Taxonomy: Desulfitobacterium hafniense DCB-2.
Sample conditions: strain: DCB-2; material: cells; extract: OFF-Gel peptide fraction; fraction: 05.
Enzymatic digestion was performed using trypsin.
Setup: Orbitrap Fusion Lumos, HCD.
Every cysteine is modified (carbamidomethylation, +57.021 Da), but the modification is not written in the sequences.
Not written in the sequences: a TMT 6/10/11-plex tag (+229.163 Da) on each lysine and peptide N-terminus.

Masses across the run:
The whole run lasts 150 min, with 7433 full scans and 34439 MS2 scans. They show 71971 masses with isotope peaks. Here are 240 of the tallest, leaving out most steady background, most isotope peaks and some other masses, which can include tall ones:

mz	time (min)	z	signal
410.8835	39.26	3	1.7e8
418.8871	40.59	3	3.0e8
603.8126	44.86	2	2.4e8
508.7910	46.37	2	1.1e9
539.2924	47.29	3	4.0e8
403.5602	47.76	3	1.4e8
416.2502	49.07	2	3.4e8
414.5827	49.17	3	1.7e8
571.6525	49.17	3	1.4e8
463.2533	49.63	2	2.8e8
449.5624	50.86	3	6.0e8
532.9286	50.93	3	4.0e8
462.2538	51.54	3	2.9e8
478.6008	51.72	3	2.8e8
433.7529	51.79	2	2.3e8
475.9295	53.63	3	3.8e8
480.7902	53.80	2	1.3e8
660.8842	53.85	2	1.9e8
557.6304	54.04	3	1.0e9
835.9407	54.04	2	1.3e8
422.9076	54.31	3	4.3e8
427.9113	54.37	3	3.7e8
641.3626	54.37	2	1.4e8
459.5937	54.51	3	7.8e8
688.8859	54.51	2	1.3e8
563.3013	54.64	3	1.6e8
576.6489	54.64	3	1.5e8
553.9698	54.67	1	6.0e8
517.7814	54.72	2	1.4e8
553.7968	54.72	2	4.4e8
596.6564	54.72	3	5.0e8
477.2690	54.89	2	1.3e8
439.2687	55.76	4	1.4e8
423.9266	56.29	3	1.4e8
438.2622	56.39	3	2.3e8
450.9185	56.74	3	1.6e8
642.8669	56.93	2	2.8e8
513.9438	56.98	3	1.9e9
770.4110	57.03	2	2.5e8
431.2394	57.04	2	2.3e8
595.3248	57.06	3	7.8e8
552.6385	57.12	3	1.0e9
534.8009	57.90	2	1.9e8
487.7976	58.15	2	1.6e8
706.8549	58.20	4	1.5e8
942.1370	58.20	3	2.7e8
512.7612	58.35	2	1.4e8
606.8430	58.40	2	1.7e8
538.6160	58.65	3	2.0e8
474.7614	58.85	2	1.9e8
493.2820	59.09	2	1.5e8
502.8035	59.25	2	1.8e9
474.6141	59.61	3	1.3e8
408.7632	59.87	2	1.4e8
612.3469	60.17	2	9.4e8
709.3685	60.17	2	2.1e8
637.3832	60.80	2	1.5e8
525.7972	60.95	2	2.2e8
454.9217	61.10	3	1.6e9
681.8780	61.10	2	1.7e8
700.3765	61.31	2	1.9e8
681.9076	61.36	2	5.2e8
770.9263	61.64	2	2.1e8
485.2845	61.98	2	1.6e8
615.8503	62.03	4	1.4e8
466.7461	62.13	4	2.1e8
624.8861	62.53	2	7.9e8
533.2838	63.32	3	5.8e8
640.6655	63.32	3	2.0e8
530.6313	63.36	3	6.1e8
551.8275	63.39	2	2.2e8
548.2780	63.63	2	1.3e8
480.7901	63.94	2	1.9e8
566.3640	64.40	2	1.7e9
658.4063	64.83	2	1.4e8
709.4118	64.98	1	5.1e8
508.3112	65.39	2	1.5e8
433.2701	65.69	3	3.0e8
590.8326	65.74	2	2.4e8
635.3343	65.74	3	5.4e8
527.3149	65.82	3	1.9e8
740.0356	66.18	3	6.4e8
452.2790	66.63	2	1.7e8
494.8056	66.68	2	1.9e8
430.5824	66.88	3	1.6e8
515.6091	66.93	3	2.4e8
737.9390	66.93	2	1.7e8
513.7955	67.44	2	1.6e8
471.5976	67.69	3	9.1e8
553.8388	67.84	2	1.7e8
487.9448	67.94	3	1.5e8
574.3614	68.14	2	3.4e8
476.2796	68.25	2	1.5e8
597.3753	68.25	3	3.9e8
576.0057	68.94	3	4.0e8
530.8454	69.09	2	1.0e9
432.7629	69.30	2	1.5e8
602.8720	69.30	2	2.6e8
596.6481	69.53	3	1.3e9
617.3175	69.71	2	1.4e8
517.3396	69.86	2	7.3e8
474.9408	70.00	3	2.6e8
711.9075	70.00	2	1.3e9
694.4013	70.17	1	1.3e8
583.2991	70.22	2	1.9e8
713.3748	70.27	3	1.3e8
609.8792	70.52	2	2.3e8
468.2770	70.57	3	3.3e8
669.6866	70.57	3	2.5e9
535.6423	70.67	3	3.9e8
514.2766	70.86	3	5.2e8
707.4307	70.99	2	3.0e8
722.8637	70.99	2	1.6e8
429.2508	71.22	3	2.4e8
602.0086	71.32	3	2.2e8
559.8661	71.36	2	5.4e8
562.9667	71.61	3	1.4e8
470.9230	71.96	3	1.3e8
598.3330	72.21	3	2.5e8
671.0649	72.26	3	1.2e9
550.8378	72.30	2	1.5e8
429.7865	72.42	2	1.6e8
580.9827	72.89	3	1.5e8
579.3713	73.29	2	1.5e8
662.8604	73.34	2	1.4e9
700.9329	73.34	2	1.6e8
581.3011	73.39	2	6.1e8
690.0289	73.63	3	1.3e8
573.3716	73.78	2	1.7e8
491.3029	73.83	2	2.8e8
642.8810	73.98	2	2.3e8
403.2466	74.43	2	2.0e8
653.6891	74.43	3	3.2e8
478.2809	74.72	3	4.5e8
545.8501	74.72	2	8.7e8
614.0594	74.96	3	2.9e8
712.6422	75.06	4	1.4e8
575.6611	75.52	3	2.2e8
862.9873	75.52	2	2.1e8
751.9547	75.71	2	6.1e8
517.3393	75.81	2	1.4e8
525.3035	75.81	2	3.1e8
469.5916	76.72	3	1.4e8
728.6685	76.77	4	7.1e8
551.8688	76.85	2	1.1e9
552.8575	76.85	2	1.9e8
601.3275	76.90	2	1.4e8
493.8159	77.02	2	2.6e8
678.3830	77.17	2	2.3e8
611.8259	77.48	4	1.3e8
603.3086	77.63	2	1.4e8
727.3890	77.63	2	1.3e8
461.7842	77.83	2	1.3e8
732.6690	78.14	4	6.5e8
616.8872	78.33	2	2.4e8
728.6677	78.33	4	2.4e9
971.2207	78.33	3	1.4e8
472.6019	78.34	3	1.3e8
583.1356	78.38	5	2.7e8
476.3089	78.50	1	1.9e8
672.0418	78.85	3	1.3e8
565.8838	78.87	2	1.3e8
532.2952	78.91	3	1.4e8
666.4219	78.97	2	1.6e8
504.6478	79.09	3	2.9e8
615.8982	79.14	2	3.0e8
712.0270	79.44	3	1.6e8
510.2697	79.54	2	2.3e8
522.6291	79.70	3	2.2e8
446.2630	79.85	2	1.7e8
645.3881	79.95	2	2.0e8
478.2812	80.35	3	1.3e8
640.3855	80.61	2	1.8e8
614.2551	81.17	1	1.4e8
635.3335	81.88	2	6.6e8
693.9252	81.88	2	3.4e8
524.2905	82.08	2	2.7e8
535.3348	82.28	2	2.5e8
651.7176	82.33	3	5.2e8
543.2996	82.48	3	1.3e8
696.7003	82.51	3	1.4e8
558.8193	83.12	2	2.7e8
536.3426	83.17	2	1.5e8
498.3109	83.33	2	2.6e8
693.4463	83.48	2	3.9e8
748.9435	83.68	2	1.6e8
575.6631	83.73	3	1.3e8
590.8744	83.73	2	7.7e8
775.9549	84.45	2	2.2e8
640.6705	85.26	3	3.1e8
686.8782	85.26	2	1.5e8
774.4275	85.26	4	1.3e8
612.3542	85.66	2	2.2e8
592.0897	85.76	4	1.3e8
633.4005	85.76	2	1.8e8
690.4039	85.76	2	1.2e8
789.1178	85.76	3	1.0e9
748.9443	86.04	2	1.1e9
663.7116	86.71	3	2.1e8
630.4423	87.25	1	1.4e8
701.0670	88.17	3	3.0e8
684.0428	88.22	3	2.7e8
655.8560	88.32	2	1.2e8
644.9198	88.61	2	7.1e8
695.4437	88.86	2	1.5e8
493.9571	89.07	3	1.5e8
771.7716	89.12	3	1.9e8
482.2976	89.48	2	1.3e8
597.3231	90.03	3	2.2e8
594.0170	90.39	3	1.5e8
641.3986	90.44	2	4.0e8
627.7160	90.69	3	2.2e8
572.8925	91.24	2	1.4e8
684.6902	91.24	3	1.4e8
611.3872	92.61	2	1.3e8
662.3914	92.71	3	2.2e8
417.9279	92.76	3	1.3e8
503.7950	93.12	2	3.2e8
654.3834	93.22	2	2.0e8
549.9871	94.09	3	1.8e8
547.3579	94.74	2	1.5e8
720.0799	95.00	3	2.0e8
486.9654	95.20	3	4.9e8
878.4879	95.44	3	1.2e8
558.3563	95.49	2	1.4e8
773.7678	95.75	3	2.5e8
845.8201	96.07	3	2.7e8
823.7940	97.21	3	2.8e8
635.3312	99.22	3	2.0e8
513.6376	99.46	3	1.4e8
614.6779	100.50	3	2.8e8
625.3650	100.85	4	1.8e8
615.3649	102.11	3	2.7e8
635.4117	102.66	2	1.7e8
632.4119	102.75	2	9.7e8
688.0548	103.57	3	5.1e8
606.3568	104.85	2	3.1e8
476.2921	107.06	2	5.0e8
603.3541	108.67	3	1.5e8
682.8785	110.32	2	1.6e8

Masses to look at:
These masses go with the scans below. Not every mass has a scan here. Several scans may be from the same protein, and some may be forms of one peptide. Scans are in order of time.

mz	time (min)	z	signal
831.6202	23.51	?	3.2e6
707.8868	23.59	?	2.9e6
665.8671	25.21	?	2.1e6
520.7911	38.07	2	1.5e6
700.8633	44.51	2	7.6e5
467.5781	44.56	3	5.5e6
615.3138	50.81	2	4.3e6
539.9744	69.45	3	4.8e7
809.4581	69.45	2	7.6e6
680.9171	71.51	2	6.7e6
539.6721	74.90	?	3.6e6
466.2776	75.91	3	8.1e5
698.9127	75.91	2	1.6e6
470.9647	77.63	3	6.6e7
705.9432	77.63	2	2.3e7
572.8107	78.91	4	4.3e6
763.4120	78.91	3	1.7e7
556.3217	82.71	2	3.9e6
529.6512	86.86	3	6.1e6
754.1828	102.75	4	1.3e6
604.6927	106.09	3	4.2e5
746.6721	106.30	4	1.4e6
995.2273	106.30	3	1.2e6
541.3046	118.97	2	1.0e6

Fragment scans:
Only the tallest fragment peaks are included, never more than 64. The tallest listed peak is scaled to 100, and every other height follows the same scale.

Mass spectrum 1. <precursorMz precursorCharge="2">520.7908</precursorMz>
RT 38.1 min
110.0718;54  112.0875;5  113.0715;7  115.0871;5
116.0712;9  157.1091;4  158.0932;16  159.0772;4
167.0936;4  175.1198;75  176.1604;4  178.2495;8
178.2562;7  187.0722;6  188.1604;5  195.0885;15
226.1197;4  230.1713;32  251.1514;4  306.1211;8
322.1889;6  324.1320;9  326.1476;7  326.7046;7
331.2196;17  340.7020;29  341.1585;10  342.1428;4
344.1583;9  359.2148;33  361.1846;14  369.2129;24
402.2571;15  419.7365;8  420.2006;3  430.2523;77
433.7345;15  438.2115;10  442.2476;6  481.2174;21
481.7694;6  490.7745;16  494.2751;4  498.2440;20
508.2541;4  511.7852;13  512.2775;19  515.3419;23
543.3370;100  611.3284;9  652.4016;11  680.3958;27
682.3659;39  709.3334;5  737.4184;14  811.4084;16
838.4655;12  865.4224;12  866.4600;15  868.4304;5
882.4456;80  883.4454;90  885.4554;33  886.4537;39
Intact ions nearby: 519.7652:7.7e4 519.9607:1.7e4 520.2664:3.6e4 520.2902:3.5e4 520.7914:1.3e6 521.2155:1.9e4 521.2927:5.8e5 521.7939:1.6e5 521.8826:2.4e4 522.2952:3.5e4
Putative peptide: EAIHGER
Estimated probability: 99%
Ion assignments: {"543.34": "b3", "430.25": "b2", "175.12": "y1", "110.07": "H immonium", "682.37": "y6", "359.21": "b1", "230.17": "cleaved tag", "340.70": "b4 2+", "680.40": "b4", "369.21": "b5 2+", "515.34": "a3", "481.22": "y4-NH3", "498.24": "y4", "512.28": "precursor-NH3 2+", "331.22": "a1", "158.09": "y1-NH3", "195.09": "internal-HG", "866.46": "b6", "402.26": "a2", "433.73": "b6 2+", "361.18": "y3", "737.42": "b5", "511.79": "precursor-H2O 2+", "838.47": "a6", "652.40": "a4", "344.16": "y3-NH3", "611.33": "y5", "324.13": "internal-HGE", "306.12": "internal-HGE-H2O", "187.07": "internal-GE", "322.19": "internal-AIH", "112.09": "R-NH3 immonium", "159.08": "internal-GE-CO", "157.11": "y1-H2O", "251.15": "internal-IH", "167.09": "internal-HG-CO"}

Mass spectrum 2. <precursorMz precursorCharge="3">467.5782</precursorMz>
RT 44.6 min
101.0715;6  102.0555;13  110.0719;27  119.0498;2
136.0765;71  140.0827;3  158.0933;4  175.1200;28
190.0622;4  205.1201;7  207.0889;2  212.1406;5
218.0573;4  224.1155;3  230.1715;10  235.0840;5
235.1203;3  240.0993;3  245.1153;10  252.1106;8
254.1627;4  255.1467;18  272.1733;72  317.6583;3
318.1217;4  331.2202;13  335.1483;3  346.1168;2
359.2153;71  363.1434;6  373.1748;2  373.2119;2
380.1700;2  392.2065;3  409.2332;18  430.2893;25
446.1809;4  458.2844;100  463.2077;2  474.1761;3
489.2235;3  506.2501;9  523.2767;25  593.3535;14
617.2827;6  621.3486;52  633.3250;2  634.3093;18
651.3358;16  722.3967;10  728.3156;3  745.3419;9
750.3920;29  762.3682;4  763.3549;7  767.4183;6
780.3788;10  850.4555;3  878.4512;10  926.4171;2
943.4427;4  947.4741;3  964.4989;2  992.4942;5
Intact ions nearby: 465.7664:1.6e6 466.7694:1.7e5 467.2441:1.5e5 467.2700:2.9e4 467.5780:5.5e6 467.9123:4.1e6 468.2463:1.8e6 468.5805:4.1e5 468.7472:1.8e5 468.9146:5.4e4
Putative peptide: EVYEQNHPR
Estimated probability: 99%
Ion assignments: {"458.28": "b2", "272.17": "y2", "359.22": "b1", "136.08": "Y immonium", "621.35": "b3", "750.39": "b4", "175.12": "y1", "110.07": "H immonium", "523.28": "y4", "430.29": "a2", "634.31": "y5-NH3", "409.23": "y3", "255.15": "y2-NH3", "651.34": "y5", "593.35": "a3", "102.06": "E immonium", "331.22": "a1", "878.45": "b5", "230.17": "cleaved tag", "722.40": "a4", "780.38": "y6", "506.25": "y4-NH3", "252.11": "internal-NH", "205.12": "y3 2+", "763.35": "y6-NH3", "101.07": "Q immonium", "992.49": "b6", "762.37": "y6-H2O", "254.16": "y2-H2O", "158.09": "y1-NH3", "943.44": "y7", "235.12": "internal-HP", "392.21": "y3-NH3", "850.46": "a5", "224.12": "internal-NH-CO", "317.66": "y5-NH3 2+", "380.17": "internal-QNH", "964.50": "a6", "926.42": "y7-NH3"}

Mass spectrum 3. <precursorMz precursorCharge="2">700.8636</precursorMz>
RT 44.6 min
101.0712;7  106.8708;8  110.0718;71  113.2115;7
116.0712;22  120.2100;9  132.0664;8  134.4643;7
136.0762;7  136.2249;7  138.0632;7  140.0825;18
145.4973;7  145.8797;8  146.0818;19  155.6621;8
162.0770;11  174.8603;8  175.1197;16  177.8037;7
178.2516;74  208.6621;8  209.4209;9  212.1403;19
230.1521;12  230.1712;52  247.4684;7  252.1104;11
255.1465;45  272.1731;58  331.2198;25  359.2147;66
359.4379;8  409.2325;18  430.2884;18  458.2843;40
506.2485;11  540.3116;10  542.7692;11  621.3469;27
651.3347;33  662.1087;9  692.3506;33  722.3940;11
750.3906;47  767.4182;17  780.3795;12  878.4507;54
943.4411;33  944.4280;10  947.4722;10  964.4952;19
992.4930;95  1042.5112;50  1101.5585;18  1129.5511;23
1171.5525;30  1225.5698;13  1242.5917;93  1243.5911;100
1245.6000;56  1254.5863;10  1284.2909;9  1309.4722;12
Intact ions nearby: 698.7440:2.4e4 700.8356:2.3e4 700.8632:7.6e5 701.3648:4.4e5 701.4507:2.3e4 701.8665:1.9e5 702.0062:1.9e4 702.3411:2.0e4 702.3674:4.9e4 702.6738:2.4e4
Same neutral mass as scan 2, at another charge and at about the same time. Shared peaks include that scan's b5, b6, y1, y2, y3, y5, y6 and y7.
Putative peptide: EVYEQNHPR
Estimated probability: 99%
Ion assignments: {"992.49": "b6", "110.07": "H immonium", "359.21": "b1", "272.17": "y2", "878.45": "b5", "230.17": "cleaved tag", "1042.51": "y8", "750.39": "b4", "255.15": "y2-NH3", "458.28": "b2", "692.35": "precursor-NH3 2+", "943.44": "y7", "651.33": "y5", "621.35": "b3", "331.22": "a1", "1129.55": "b7", "964.50": "a6", "409.23": "y3", "1101.56": "a7", "430.29": "a2", "175.12": "y1", "780.38": "y6", "722.39": "a4", "252.11": "internal-NH", "506.25": "y4-NH3", "101.07": "Q immonium", "136.08": "Y immonium"}

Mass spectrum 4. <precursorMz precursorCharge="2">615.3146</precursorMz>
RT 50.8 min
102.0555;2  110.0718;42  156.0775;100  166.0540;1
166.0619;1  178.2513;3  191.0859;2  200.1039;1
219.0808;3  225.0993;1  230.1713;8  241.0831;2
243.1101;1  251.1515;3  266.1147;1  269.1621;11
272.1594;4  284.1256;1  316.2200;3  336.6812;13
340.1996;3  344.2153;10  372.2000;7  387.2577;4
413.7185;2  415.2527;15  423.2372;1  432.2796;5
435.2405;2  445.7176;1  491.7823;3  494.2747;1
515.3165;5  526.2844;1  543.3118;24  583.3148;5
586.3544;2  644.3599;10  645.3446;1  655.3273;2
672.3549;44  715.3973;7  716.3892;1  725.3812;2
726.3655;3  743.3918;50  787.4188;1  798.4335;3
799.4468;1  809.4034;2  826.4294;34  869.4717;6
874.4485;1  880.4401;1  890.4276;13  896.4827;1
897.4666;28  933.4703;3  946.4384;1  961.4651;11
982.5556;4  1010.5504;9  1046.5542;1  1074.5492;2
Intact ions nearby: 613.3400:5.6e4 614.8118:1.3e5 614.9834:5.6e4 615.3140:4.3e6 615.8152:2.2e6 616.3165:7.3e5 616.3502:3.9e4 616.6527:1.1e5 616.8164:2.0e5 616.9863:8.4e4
Putative peptide: NAQEAM[+15.9949]ALH
Estimated probability: 99%
Ion assignments: {"156.08": "y1", "743.39": "b5", "672.35": "b4", "110.07": "H immonium", "826.43": "b6-CH4SO", "897.47": "b7-CH4SO", "543.31": "b3", "415.25": "b2", "890.43": "b6", "269.16": "y2", "961.47": "b7", "344.22": "b1", "644.36": "a4", "1010.55": "b8-CH4SO", "230.17": "cleaved tag", "715.40": "a5", "515.32": "a3", "583.31": "precursor-CH4SO 2+", "387.26": "a2", "316.22": "a1", "251.15": "y2-H2O", "933.47": "a7", "340.20": "y3", "726.37": "b5-NH3", "219.08": "internal-AM[+15.9949]", "1074.55": "b8", "102.06": "E immonium", "655.33": "b4-NH3", "725.38": "b5-H2O", "191.09": "internal-AM[+15.9949]-CO", "1046.55": "a8", "494.27": "y5-CH4SO", "526.28": "b3-NH3", "423.24": "y4-CH4SO", "200.10": "internal-AQ"}

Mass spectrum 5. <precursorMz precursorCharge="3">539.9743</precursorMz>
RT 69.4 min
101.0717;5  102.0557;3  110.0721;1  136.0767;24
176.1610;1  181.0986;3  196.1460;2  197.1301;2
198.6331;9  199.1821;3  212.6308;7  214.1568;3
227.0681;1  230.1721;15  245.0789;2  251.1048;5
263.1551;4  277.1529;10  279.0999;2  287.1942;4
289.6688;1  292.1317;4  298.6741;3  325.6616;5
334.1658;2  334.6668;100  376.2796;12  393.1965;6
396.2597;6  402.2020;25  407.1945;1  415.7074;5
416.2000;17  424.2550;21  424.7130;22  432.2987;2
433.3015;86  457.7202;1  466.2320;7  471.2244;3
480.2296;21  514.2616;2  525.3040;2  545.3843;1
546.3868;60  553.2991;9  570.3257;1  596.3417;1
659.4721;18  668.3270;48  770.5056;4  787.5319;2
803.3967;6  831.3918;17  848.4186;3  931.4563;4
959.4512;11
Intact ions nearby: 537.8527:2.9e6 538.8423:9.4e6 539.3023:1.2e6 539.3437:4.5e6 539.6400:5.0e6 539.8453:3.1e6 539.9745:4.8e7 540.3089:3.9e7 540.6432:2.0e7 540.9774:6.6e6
Putative peptide: GHEDYQIIGK
Estimated probability: 99%
Ion assignments: {"334.67": "b4 2+", "433.30": "y2", "546.39": "y3", "668.33": "b4", "136.08": "Y immonium", "424.26": "b2", "480.23": "b6 2+", "659.47": "y4", "416.20": "b5 2+", "831.39": "b5", "230.17": "cleaved tag", "376.28": "y1", "959.45": "b6", "277.15": "b3 2+", "553.30": "b3", "212.63": "b2 2+", "396.26": "a2", "803.40": "a5", "251.10": "internal-DY-CO", "101.07": "Q immonium", "325.66": "b4-H2O 2+", "287.19": "b1", "292.13": "internal-YQ", "931.46": "a6", "770.51": "y5-NH3", "471.22": "b6-H2O 2+", "102.06": "E immonium", "525.30": "a3", "279.10": "internal-DY", "787.53": "y5", "245.08": "internal-ED", "227.07": "internal-ED-H2O", "110.07": "H immonium", "407.19": "b5-H2O 2+"}

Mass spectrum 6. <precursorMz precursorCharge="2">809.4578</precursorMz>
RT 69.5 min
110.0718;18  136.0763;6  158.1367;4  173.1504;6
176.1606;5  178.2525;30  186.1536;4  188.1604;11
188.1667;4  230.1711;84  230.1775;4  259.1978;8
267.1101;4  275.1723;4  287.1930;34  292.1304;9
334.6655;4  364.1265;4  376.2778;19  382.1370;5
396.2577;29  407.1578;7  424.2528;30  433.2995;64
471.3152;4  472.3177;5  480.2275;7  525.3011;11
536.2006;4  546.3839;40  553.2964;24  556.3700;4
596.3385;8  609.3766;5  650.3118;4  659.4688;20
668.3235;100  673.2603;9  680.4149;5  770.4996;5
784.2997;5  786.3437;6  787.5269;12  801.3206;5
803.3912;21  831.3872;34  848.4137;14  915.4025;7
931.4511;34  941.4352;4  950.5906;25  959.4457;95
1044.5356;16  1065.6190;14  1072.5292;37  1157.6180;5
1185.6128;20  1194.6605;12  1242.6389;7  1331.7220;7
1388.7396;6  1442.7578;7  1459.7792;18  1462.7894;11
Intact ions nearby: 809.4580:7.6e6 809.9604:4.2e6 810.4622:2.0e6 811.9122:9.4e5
The same neutral mass as scan 5, at another charge and at about the same time. The peaks in common include scan 5's b5, b6, b6 2+, y1, y2, y3, y4 and y5.
Putative peptide: GHEDYQIIGK
Estimated probability: 99%
Ion assignments: {"668.32": "b4", "959.45": "b6", "230.17": "cleaved tag", "433.30": "y2", "546.38": "y3", "1072.53": "b7", "831.39": "b5", "287.19": "b1", "931.45": "a6", "424.25": "b2", "396.26": "a2", "950.59": "y6", "553.30": "b3", "803.39": "a5", "659.47": "y4", "1185.61": "b8", "376.28": "y1", "110.07": "H immonium", "1044.54": "a7", "1065.62": "y7", "787.53": "y5", "1194.66": "y8", "525.30": "a3", "292.13": "internal-YQ", "259.20": "a1", "1242.64": "b9", "407.16": "internal-DYQ", "480.23": "b6 2+", "1331.72": "y9", "136.08": "Y immonium", "770.50": "y5-NH3", "1157.62": "a8", "382.14": "internal-HED", "267.11": "internal-HE", "364.13": "internal-HED-H2O", "650.31": "b4-H2O", "536.20": "internal-EDYQ", "941.44": "b6-H2O"}

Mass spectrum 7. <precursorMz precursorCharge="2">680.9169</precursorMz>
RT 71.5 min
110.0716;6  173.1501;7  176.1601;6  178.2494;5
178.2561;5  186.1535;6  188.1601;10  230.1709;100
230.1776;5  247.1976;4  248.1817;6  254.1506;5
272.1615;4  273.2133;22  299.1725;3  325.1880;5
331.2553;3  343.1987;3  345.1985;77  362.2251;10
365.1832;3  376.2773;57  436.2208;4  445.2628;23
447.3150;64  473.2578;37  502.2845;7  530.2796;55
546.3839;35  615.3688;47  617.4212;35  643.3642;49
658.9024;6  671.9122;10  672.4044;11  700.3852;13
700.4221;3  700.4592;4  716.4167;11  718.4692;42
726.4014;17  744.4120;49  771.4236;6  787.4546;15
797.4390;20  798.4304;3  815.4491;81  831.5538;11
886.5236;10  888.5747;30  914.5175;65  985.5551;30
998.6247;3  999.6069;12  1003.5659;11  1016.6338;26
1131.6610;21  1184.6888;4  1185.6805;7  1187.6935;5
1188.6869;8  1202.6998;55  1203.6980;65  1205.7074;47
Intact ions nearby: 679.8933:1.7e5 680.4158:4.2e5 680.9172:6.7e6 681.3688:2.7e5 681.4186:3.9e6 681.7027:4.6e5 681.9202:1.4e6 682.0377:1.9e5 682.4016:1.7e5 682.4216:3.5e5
Putative peptide: DQGLTAVAK
Estimated probability: 99%
Ion assignments: {"230.17": "cleaved tag", "815.45": "b6", "345.20": "b1", "914.52": "b7", "447.32": "y2", "376.28": "y1", "530.28": "b3", "744.41": "b5", "643.36": "b4", "615.37": "a4", "718.47": "y5", "473.26": "b2", "617.42": "y4", "546.38": "y3", "888.57": "y7", "985.56": "b8", "1016.63": "y8", "445.26": "a2", "797.44": "b6-H2O", "726.40": "b5-H2O", "787.45": "a6", "999.61": "y8-NH3", "672.40": "precursor-NH3 2+", "716.42": "a5", "831.55": "y6", "886.52": "a7", "671.91": "precursor-H2O 2+", "502.28": "a3", "254.15": "internal-GLT-H2O", "700.46": "y5-H2O", "272.16": "internal-GLT", "343.20": "internal-GLTA", "998.62": "y8-H2O", "299.17": "internal-QGL", "798.43": "b6-NH3"}

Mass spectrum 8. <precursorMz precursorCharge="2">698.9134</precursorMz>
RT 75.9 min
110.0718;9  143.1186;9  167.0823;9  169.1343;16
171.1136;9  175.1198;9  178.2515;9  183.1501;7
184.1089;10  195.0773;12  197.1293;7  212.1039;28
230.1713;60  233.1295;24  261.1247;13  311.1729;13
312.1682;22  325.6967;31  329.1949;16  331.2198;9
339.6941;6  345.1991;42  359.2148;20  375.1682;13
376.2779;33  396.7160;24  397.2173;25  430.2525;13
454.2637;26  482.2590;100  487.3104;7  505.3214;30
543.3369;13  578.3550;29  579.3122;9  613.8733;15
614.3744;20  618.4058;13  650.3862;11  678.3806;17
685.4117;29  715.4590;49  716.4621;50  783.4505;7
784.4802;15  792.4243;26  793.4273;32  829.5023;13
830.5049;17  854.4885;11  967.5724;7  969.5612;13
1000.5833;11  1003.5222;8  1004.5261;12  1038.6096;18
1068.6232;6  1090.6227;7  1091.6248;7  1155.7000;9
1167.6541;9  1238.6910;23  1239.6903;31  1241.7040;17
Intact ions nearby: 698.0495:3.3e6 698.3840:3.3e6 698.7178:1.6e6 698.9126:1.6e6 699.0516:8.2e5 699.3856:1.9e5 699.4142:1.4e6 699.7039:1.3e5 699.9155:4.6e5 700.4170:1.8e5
Putative peptide: EALAAVQGVPGR
Estimated probability: 99%
Ion assignments: {"230.17": "cleaved tag", "685.41": "b5", "312.17": "y3-NH3", "614.37": "b4", "359.21": "b1", "1038.61": "y11", "329.19": "y3", "784.48": "b6", "969.56": "b8", "430.25": "b2", "543.34": "b3", "854.49": "y9", "175.12": "y1", "331.22": "a1", "783.45": "y8", "967.57": "y10", "1068.62": "b9"}

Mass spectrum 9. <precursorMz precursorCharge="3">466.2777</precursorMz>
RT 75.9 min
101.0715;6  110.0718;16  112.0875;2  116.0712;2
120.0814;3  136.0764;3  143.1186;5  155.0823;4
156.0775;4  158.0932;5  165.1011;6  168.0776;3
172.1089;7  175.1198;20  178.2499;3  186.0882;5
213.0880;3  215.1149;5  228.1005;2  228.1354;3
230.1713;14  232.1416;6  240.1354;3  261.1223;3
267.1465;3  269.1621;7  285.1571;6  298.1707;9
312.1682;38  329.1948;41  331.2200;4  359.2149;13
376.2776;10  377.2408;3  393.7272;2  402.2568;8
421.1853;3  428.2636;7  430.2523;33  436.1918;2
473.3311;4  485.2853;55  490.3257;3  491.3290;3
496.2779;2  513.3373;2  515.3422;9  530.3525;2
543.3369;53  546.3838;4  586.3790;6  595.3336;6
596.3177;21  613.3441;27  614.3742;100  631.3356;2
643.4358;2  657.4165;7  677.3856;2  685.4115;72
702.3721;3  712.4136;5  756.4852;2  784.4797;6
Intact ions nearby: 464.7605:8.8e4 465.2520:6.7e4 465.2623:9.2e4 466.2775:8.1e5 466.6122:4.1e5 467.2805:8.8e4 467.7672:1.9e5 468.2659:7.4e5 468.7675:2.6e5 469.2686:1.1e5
Same neutral mass as scan 8, in a different charge state and at about the same time. The peaks in common include that scan's b1, b2, b3, b4, b5, b6, y1 and y3.
Putative peptide: EALAAVQGVPGR
Estimated probability: 99%
Ion assignments: {"614.37": "b4", "685.41": "b5", "485.29": "y5", "543.34": "b3", "329.19": "y3", "312.17": "y3-NH3", "430.25": "b2", "613.34": "y6", "596.32": "y6-NH3", "175.12": "y1", "230.17": "cleaved tag", "359.21": "b1", "515.34": "a3", "402.26": "a2", "428.26": "y4", "657.42": "a5", "101.07": "Q immonium", "232.14": "y2", "784.48": "b6", "165.10": "y3 2+", "586.38": "a4", "285.16": "internal-VQG", "158.09": "y1-NH3", "186.09": "internal-QG", "215.11": "y2-NH3", "712.41": "y7", "155.08": "internal-PG", "331.22": "a1", "228.14": "internal-VQ", "112.09": "R-NH3 immonium", "756.49": "a6"}

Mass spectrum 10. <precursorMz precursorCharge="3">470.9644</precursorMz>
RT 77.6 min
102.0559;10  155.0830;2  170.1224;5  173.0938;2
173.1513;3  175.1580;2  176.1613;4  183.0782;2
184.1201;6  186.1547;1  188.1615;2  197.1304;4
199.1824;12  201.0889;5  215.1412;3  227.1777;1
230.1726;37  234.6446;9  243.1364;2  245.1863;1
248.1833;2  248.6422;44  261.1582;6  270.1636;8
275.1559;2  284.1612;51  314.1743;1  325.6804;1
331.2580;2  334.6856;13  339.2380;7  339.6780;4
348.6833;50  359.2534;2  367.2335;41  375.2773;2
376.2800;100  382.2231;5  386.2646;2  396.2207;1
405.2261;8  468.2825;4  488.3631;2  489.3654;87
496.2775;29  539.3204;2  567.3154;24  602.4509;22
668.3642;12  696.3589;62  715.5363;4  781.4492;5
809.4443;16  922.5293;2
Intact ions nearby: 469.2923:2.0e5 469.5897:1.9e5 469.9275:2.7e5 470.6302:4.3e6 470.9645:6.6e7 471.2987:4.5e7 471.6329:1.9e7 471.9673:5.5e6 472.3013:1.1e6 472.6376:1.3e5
Putative peptide: HEAELLLK
Estimated probability: 99%
Ion assignments: {"376.28": "y1", "489.37": "y2", "696.36": "b4", "284.16": "b3 2+", "348.68": "b4 2+", "248.64": "b2 2+", "367.23": "b1", "230.17": "cleaved tag", "496.28": "b2", "567.32": "b3", "602.45": "y3", "809.44": "b5", "668.36": "a4", "199.18": "internal-LL-CO", "102.06": "E immonium", "405.23": "b5 2+", "339.24": "a1", "184.12": "b1 2+", "781.45": "a5", "201.09": "internal-EA", "339.68": "b4-H2O 2+", "468.28": "a2", "715.54": "y4", "215.14": "internal-EL-CO", "539.32": "a3", "359.25": "y1-NH3", "243.14": "internal-EL", "183.08": "internal-EA-H2O", "173.09": "internal-EA-CO", "922.53": "b6", "275.16": "b3-H2O 2+", "245.19": "y2 2+", "396.22": "b5-H2O 2+", "227.18": "internal-LL", "314.17": "internal-AEL"}

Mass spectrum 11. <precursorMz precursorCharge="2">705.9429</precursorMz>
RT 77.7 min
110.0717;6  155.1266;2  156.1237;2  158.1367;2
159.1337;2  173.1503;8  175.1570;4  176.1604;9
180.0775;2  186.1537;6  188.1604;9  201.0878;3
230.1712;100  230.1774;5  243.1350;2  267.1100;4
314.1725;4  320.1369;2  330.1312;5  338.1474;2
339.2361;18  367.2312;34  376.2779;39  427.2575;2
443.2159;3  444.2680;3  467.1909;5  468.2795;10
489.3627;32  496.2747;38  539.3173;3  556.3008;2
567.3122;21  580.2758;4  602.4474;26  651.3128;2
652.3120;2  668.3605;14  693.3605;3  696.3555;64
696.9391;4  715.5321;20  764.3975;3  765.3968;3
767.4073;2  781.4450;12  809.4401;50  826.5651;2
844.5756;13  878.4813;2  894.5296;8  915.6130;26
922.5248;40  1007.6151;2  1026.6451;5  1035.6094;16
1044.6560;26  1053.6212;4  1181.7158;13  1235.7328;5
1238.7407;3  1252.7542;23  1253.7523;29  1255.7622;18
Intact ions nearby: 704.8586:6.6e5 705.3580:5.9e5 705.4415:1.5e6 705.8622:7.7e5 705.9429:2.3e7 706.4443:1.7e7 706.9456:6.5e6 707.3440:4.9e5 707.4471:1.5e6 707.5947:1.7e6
The same neutral mass as scan 10, in a different charge state and at about the same time. The peaks in common include that scan's b3, b4, b5, b6, y1, y2, y3 and y4.
Putative peptide: HEAELLLK
Estimated probability: 99%
Ion assignments: {"230.17": "cleaved tag", "696.36": "b4", "809.44": "b5", "922.52": "b6", "376.28": "y1", "496.27": "b2", "367.23": "b1", "489.36": "y2", "915.61": "y6", "1044.66": "y7", "602.45": "y3", "567.31": "b3", "715.53": "y4", "339.24": "a1", "1035.61": "b7", "668.36": "a4", "844.58": "y5", "781.45": "a5", "468.28": "a2", "894.53": "a6", "110.07": "H immonium", "330.13": "internal-EAE", "1026.65": "y7-H2O", "314.17": "internal-AEL", "696.94": "precursor-H2O 2+", "443.22": "internal-EAEL", "539.32": "a3", "201.09": "internal-EA", "826.57": "y5-H2O", "1007.62": "a7", "243.14": "internal-EL", "427.26": "internal-AELL"}

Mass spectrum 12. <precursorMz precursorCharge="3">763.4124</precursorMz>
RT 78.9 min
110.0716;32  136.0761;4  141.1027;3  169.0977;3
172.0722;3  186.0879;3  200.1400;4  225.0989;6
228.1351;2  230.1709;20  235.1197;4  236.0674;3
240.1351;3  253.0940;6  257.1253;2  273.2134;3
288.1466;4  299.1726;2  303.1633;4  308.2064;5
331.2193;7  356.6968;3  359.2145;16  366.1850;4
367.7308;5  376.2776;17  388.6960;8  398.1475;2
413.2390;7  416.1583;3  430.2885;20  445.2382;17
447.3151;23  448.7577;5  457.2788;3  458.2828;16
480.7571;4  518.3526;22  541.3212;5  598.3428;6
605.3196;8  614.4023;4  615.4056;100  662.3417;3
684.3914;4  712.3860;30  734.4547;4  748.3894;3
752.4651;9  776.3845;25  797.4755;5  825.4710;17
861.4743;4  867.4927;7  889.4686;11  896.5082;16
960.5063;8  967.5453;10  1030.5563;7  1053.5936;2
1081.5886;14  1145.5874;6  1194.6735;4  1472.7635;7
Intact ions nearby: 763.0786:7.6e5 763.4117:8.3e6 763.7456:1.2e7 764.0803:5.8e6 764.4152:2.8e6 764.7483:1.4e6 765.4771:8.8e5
Putative peptide: EVM[+15.9949]GNLAANLYDHPAAK
Estimated probability: 99%
Ion assignments: {"615.41": "y4", "110.07": "H immonium", "712.39": "b5-CH4SO", "776.38": "b5", "447.32": "y2", "518.35": "y3", "430.29": "a2", "230.17": "cleaved tag", "825.47": "b6-CH4SO", "376.28": "y1", "458.28": "b2", "896.51": "b7-CH4SO", "359.21": "b1", "1081.59": "b9-CH4SO", "889.47": "b6", "967.55": "b8-CH4SO", "752.47": "y5", "960.51": "b7", "605.32": "b3", "1472.76": "b12-CH4SO", "331.22": "a1", "1030.56": "y7", "867.49": "y6", "1145.59": "b9", "253.09": "internal-DH", "225.10": "internal-DH-CO", "598.34": "b4-CH4SO", "541.32": "b3-CH4SO", "308.21": "y4 2+", "235.12": "internal-HP", "136.08": "Y immonium", "1194.67": "b10-CH4SO", "200.14": "internal-NL-CO", "861.47": "a6", "416.16": "internal-YDH", "186.09": "internal-AN", "240.14": "internal-PAA", "662.34": "b4", "172.07": "internal-GN", "141.10": "internal-PA-CO", "169.10": "internal-PA", "748.39": "a5", "228.14": "internal-NL", "299.17": "internal-NLA", "257.13": "internal-AAN"}

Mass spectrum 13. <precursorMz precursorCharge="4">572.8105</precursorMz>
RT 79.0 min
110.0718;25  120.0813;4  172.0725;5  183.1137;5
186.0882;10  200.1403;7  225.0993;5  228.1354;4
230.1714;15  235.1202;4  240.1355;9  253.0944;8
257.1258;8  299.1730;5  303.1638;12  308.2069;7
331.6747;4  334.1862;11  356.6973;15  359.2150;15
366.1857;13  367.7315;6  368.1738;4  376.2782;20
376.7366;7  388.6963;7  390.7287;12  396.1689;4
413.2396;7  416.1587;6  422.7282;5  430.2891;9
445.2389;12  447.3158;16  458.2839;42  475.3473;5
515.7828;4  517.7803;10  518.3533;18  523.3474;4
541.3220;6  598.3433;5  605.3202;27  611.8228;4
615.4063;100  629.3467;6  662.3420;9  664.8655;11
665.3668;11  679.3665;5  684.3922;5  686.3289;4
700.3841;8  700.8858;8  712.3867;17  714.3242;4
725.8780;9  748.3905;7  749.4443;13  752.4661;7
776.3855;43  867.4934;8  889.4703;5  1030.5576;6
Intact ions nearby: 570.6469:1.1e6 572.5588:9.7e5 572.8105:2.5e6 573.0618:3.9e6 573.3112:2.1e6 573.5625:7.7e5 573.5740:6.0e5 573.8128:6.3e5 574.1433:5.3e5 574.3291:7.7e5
Same neutral mass as scan 12, in a different charge state and at about the same time. Shared peaks include scan 12's y1, y2, y3, y4, y4 2+, y5, y6 and y7.
Putative peptide: EVM[+15.9949]GNLAANLYDHPAAK
Estimated probability: 99%
Ion assignments: {"615.41": "y4", "776.39": "b5", "458.28": "b2", "605.32": "b3", "110.07": "H immonium", "376.28": "y1", "518.35": "y3", "712.39": "b5-CH4SO", "447.32": "y2", "359.22": "b1", "230.17": "cleaved tag", "665.37": "y10 2+ isotope", "664.87": "y10 2+", "186.09": "internal-AN", "662.34": "b4", "430.29": "a2", "240.14": "internal-PAA", "700.89": "y11 2+ isotope", "700.38": "y11 2+", "867.49": "y6", "253.09": "internal-DH", "257.13": "internal-AAN", "200.14": "internal-NL-CO", "748.39": "a5", "376.74": "y5 2+", "308.21": "y4 2+", "752.47": "y5", "416.16": "internal-YDH", "541.32": "b3-CH4SO", "629.35": "y9 2+", "1030.56": "y7", "598.34": "b4-CH4SO", "172.07": "internal-GN", "225.10": "internal-DH-CO", "299.17": "internal-NLA", "889.47": "b6", "228.14": "internal-NL", "515.78": "y7 2+", "235.12": "internal-HP"}

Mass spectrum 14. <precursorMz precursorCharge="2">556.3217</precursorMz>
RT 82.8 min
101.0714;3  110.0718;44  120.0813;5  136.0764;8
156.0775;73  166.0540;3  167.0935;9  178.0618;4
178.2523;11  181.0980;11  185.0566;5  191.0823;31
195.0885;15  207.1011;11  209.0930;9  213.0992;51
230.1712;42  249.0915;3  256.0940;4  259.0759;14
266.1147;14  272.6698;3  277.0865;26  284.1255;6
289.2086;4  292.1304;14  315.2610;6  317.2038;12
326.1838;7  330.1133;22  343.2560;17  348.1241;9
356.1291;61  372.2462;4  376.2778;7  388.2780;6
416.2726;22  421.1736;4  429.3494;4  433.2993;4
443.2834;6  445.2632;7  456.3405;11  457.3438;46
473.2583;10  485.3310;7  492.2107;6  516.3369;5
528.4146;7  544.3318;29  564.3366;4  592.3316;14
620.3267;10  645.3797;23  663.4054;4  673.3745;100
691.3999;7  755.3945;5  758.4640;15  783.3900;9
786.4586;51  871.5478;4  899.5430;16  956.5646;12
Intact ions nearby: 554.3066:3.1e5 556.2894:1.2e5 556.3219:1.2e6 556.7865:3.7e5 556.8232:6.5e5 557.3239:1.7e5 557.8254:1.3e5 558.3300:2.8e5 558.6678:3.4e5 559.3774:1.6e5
Putative peptide: SVQELLGH
Estimated probability: 99%
Ion assignments: {"673.37": "b4", "156.08": "y1", "786.46": "b5", "213.10": "y2", "110.07": "H immonium", "230.17": "cleaved tag", "544.33": "b3", "645.38": "a4", "416.27": "b2", "899.54": "b6", "195.09": "y2-H2O", "758.46": "a5", "317.20": "b1", "956.56": "b7", "326.18": "y3", "388.28": "a2", "516.34": "a3", "871.55": "a6", "289.21": "a1", "101.07": "Q immonium"}

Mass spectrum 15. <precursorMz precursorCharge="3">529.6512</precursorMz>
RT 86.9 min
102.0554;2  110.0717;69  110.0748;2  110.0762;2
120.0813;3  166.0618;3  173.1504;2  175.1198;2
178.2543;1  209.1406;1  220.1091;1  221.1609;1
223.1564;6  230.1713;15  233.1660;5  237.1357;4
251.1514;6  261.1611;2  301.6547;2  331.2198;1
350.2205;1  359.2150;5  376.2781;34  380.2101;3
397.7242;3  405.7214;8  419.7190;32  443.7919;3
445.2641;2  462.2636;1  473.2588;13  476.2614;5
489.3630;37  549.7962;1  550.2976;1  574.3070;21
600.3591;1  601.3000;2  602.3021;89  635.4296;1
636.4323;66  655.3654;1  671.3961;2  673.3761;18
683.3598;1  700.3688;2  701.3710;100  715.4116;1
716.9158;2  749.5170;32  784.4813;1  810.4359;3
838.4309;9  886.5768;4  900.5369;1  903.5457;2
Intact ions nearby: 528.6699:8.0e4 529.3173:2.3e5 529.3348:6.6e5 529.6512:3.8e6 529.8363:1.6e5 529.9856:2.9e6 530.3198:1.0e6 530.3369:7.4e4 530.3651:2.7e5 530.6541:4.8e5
Putative peptide: ENEVHLFLK
Estimated probability: 99%
Ion assignments: {"701.37": "b4", "602.30": "b3", "110.07": "H immonium", "636.43": "y3", "489.36": "y2", "376.28": "y1", "419.72": "b5 2+", "749.52": "y4", "574.31": "a3", "673.38": "a4", "230.17": "cleaved tag", "473.26": "b2", "838.43": "b5", "223.16": "internal-HL-CO", "251.15": "internal-HL", "476.26": "b6 2+", "359.22": "b1", "233.17": "internal-LF-CO", "886.58": "y5", "237.14": "internal-VH", "120.08": "F immonium", "810.44": "a5", "443.79": "y5 2+", "261.16": "internal-LF", "445.26": "a2", "102.06": "E immonium", "209.14": "internal-VH-CO", "550.30": "b7 2+ isotope", "350.22": "internal-VHL", "331.22": "a1", "683.36": "b4-H2O", "549.80": "b7 2+"}

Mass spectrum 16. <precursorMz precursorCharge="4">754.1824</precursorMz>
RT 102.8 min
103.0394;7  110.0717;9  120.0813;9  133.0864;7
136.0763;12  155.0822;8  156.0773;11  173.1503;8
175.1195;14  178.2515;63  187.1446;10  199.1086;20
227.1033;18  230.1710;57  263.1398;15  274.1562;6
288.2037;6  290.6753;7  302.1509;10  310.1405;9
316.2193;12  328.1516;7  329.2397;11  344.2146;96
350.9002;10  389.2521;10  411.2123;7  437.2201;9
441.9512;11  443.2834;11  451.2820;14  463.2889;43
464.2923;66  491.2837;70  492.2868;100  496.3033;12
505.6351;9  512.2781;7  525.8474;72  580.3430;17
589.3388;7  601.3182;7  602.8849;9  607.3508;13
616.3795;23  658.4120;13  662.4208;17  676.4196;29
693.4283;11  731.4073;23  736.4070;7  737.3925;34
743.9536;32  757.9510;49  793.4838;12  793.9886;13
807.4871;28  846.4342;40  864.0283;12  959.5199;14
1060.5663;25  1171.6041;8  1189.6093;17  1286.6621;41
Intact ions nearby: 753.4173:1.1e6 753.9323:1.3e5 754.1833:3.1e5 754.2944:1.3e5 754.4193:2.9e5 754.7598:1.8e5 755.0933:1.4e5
Putative peptide: VNHLKPGFYVLPETLDDNITIR selected as M+1
Estimated probability: 99%
Ion assignments: {"525.85": "b5 2+", "230.17": "cleaved tag", "757.95": "b9 2+", "1286.66": "y11", "846.43": "y7", "676.42": "b8 2+", "807.49": "b10 2+", "1060.57": "y9", "616.38": "y5", "731.41": "y6", "1189.61": "y10", "580.34": "b3", "959.52": "y8", "175.12": "y1", "451.28": "b8 3+", "864.03": "b11 2+", "136.08": "Y immonium", "329.24": "b1", "443.28": "b2", "693.43": "b4", "350.90": "b5 3+", "302.15": "internal-PGF", "389.25": "y3", "120.08": "F immonium", "602.88": "b7 2+", "505.64": "b9 3+", "310.14": "internal-PET-H2O", "110.07": "H immonium", "1171.60": "y10-H2O", "328.15": "internal-PET", "290.68": "b3 2+", "288.20": "y2"}

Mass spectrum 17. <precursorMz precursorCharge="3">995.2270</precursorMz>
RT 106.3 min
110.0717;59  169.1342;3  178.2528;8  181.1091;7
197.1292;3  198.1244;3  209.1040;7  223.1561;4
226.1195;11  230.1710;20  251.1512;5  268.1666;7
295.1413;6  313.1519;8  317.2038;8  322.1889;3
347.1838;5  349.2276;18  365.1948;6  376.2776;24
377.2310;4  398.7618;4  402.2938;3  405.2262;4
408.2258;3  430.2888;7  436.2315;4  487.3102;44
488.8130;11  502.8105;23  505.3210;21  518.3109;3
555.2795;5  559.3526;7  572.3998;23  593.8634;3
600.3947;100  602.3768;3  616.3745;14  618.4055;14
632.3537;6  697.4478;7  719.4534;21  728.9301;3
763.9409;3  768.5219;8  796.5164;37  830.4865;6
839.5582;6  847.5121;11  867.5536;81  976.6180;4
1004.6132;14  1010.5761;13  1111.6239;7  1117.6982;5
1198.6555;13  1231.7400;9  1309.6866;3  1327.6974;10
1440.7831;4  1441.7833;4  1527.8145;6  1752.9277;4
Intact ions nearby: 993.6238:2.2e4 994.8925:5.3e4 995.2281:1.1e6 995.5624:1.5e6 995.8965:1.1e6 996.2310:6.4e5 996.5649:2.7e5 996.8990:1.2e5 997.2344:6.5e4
Putative peptide: SLGIPVAHLNPQSLESTYQTIEK
Estimated probability: 99%
Ion assignments: {"600.39": "b4", "867.55": "b7", "110.07": "H immonium", "487.31": "b3", "796.52": "b6", "376.28": "y1", "502.81": "b8 2+", "572.40": "a4", "505.32": "y2", "719.45": "y4", "230.17": "cleaved tag", "1004.61": "b8", "618.41": "y3", "616.37": "b10 2+", "1010.58": "y6", "1198.66": "y8", "226.12": "internal-PQ", "847.51": "y5", "1327.70": "y9", "1231.74": "b10", "313.15": "internal-PQS", "317.20": "b1", "768.52": "a6", "430.29": "b2", "697.45": "b5", "559.35": "b9 2+", "1111.62": "y7", "268.17": "internal-GIP", "209.10": "internal-AH", "181.11": "internal-AH-CO", "365.19": "internal-HLN", "632.35": "internal-PVAHLN", "839.56": "a7", "830.49": "y5-NH3", "1527.81": "y11", "295.14": "internal-PQS-H2O", "1117.70": "b9", "251.15": "internal-HL", "555.28": "internal-PQSLE", "976.62": "a8", "1441.78": "y10 isotope", "405.23": "internal-PVAH", "1752.93": "y13", "1440.78": "y10", "223.16": "internal-HL-CO", "436.23": "internal-AHLN", "518.31": "internal-PVAHL", "197.13": "internal-PV", "763.94": "b13-NH3 2+", "322.19": "internal-AHL", "169.13": "internal-PV-CO", "198.12": "internal-PQ-CO", "1309.69": "y9-H2O", "402.29": "a2", "728.93": "b12 2+"}

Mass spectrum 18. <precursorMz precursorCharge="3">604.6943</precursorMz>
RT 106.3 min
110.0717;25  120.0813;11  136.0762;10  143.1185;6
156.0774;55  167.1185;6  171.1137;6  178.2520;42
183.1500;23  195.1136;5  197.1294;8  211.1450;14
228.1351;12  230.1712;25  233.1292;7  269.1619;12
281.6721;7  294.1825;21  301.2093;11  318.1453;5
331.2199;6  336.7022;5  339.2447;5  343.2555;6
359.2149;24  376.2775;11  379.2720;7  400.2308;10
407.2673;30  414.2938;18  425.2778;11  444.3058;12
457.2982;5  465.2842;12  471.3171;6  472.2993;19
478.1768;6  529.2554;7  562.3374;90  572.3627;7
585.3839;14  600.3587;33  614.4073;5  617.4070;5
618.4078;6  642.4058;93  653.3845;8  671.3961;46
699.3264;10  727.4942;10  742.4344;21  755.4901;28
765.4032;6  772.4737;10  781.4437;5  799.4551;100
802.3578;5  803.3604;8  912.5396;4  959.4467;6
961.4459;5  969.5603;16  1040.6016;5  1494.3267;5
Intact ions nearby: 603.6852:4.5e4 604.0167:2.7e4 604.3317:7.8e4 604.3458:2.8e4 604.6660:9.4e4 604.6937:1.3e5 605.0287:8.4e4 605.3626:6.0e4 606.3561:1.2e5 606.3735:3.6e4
Putative peptide: AIGEAAGLGAPLPPVLH
Estimated probability: 99%
Ion assignments: {"799.46": "b7", "562.34": "y5", "156.08": "y1", "671.40": "b5", "600.36": "b4", "407.27": "internal-LPPV", "110.07": "H immonium", "230.17": "cleaved tag", "183.15": "internal-PL-CO", "294.18": "internal-PPV", "742.43": "b6", "414.29": "b2", "969.56": "b9", "211.15": "internal-PL", "269.16": "y2", "465.28": "y4", "228.14": "internal-GLG", "301.21": "b1", "772.47": "y7", "653.38": "b5-H2O", "197.13": "internal-PV", "281.67": "y5 2+", "572.36": "a4", "143.12": "internal-IG-CO", "167.12": "internal-PP-CO", "471.32": "b3", "171.11": "internal-IG", "781.44": "b7-H2O", "617.41": "internal-PLPPVL", "1040.60": "b10", "195.11": "internal-PP", "912.54": "b8"}

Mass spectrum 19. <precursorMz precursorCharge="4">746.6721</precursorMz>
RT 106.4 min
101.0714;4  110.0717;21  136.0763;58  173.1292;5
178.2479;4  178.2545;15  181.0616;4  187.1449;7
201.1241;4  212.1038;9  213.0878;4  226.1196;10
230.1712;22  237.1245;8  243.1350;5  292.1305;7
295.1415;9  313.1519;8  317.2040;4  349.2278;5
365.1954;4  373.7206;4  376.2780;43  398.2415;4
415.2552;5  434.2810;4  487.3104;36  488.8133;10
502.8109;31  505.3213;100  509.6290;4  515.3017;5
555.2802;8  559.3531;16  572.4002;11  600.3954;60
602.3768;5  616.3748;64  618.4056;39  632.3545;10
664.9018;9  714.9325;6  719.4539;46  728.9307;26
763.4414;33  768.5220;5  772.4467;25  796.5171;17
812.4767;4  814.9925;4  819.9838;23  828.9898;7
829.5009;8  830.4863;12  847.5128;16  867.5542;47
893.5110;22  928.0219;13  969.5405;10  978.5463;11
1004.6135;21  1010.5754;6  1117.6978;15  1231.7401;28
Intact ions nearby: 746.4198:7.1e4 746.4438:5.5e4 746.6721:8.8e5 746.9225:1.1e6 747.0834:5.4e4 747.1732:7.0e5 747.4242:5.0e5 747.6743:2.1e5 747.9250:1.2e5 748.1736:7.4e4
The same neutral mass as scan 17, in a different charge state and at about the same time. The peaks in common include scan 17's b10 2+, b12 2+, y1, y2, y3, y4, y5 and y6.
Putative peptide: SLGIPVAHLNPQSLESTYQTIEK
Estimated probability: 99%
Ion assignments: {"505.32": "y2", "616.37": "b10 2+", "600.40": "b4", "136.08": "Y immonium", "867.55": "b7", "719.45": "y4", "376.28": "y1", "618.41": "y3", "487.31": "b3", "763.44": "b13-H2O 2+", "502.81": "b8 2+", "1231.74": "b10", "728.93": "b12 2+", "772.45": "b13 2+", "819.98": "b14-H2O 2+", "893.51": "b15 2+", "230.17": "cleaved tag", "110.07": "H immonium", "1004.61": "b8", "796.52": "b6", "847.51": "y5", "559.35": "b9 2+", "1117.70": "b9", "928.02": "b16-H2O 2+", "830.49": "y5-NH3", "978.55": "b17-H2O 2+", "572.40": "a4", "226.12": "internal-PQ", "632.35": "internal-PVAHLN", "664.90": "b11 2+", "295.14": "internal-PQS-H2O", "212.10": "internal-NP", "313.15": "internal-PQS", "555.28": "internal-PQSLE", "829.50": "y5-H2O", "292.13": "internal-YQ", "828.99": "b14 2+", "1010.58": "y6", "243.14": "internal-LE", "768.52": "a6", "173.13": "internal-SL-CO", "415.26": "y5-H2O 2+", "101.07": "Q immonium", "365.20": "internal-HLN", "201.12": "internal-SL", "317.20": "b1"}

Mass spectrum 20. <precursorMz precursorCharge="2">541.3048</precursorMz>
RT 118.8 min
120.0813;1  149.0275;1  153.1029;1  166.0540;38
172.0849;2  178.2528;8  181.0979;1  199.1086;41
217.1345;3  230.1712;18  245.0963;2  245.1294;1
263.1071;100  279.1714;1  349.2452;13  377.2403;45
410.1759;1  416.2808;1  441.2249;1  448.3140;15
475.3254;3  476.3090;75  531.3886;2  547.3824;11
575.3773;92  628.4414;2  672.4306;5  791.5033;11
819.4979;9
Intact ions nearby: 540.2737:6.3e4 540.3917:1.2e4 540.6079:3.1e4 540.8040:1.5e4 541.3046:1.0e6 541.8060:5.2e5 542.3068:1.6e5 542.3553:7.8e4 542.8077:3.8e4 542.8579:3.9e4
Putative peptide: FVVPFPM[+15.9949]
Estimated probability: 99%
Ion assignments: {"263.11": "y2", "575.38": "b3", "476.31": "b2", "377.24": "b1", "199.11": "y2-CH4SO", "166.05": "y1", "230.17": "cleaved tag", "448.31": "a2", "349.25": "a1", "547.38": "a3", "791.50": "a5", "819.50": "b5", "672.43": "b4", "217.13": "internal-PF-CO", "245.10": "y2-H2O", "410.18": "y3", "120.08": "F immonium", "245.13": "internal-PF"}

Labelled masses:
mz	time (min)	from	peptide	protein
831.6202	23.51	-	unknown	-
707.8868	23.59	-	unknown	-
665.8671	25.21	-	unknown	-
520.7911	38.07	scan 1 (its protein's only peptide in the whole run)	EAIHGER	rnmV (rests on one peptide)
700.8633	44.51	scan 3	EVYEQNHPR	xerC
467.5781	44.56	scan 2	EVYEQNHPR	xerC
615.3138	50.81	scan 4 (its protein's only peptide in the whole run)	NAQEAM[+15.9949]ALH	HicB-like antitoxin of toxin-antitoxin system domain-containing protein (B8FNX8) (rests on one peptide)
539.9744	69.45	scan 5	GHEDYQIIGK	murE
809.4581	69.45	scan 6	GHEDYQIIGK	murE
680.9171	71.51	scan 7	DQGLTAVAK	Flagellar Assembly Protein A N-terminal region domain-containing protein (B8FTL6)
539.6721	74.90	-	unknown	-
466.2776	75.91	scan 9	EALAAVQGVPGR	murE
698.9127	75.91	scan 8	EALAAVQGVPGR	murE
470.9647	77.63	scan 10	HEAELLLK	DivIVA family protein (B8FT37)
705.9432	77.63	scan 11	HEAELLLK	DivIVA family protein (B8FT37)
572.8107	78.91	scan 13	EVM[+15.9949]GNLAANLYDHPAAK	murE
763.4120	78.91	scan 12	EVM[+15.9949]GNLAANLYDHPAAK	murE
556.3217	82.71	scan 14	SVQELLGH	xerC
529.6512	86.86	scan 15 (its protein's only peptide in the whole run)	ENEVHLFLK	RsbT co-antagonist protein RsbRD N-terminal domain-containing protein (B8G0Q4) (rests on one peptide)
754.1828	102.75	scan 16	VNHLKPGFYVLPETLDDNITIR selected as M+1	Flagellar Assembly Protein A N-terminal region domain-containing protein (B8FTL6)
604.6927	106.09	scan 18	AIGEAAGLGAPLPPVLH	Carbon monoxide dehydrogenase (B8FX59)
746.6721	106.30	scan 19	SLGIPVAHLNPQSLESTYQTIEK	Periplasmic binding protein (B8G1L5)
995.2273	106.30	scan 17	SLGIPVAHLNPQSLESTYQTIEK	Periplasmic binding protein (B8G1L5)
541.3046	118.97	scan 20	FVVPFPM[+15.9949]	Flagellar Assembly Protein A N-terminal region domain-containing protein (B8FTL6)

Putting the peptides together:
- Scans 2, 3 and 14: 2 peptides of Tyrosine recombinase XerC (xerC, B8FRH1). These scans cover residues 260-267 and 286-294 of its 298 residues.
- Scans 5, 6, 8, 9, 12 and 13: 3 peptides of UDP-N-acetylmuramoyl-L-alanyl-D-glutamate--2,6-diaminopimelate ligase (murE, B8FT61). These scans cover residues 91-107, 329-340 and 464-473 of its 495 residues.
- Scans 7, 16 and 20: 3 peptides of Flagellar Assembly Protein A N-terminal region domain-containing protein (Dhaf_4099, B8FTL6). These scans cover residues 40-46 and 88-118 of its 598 residues.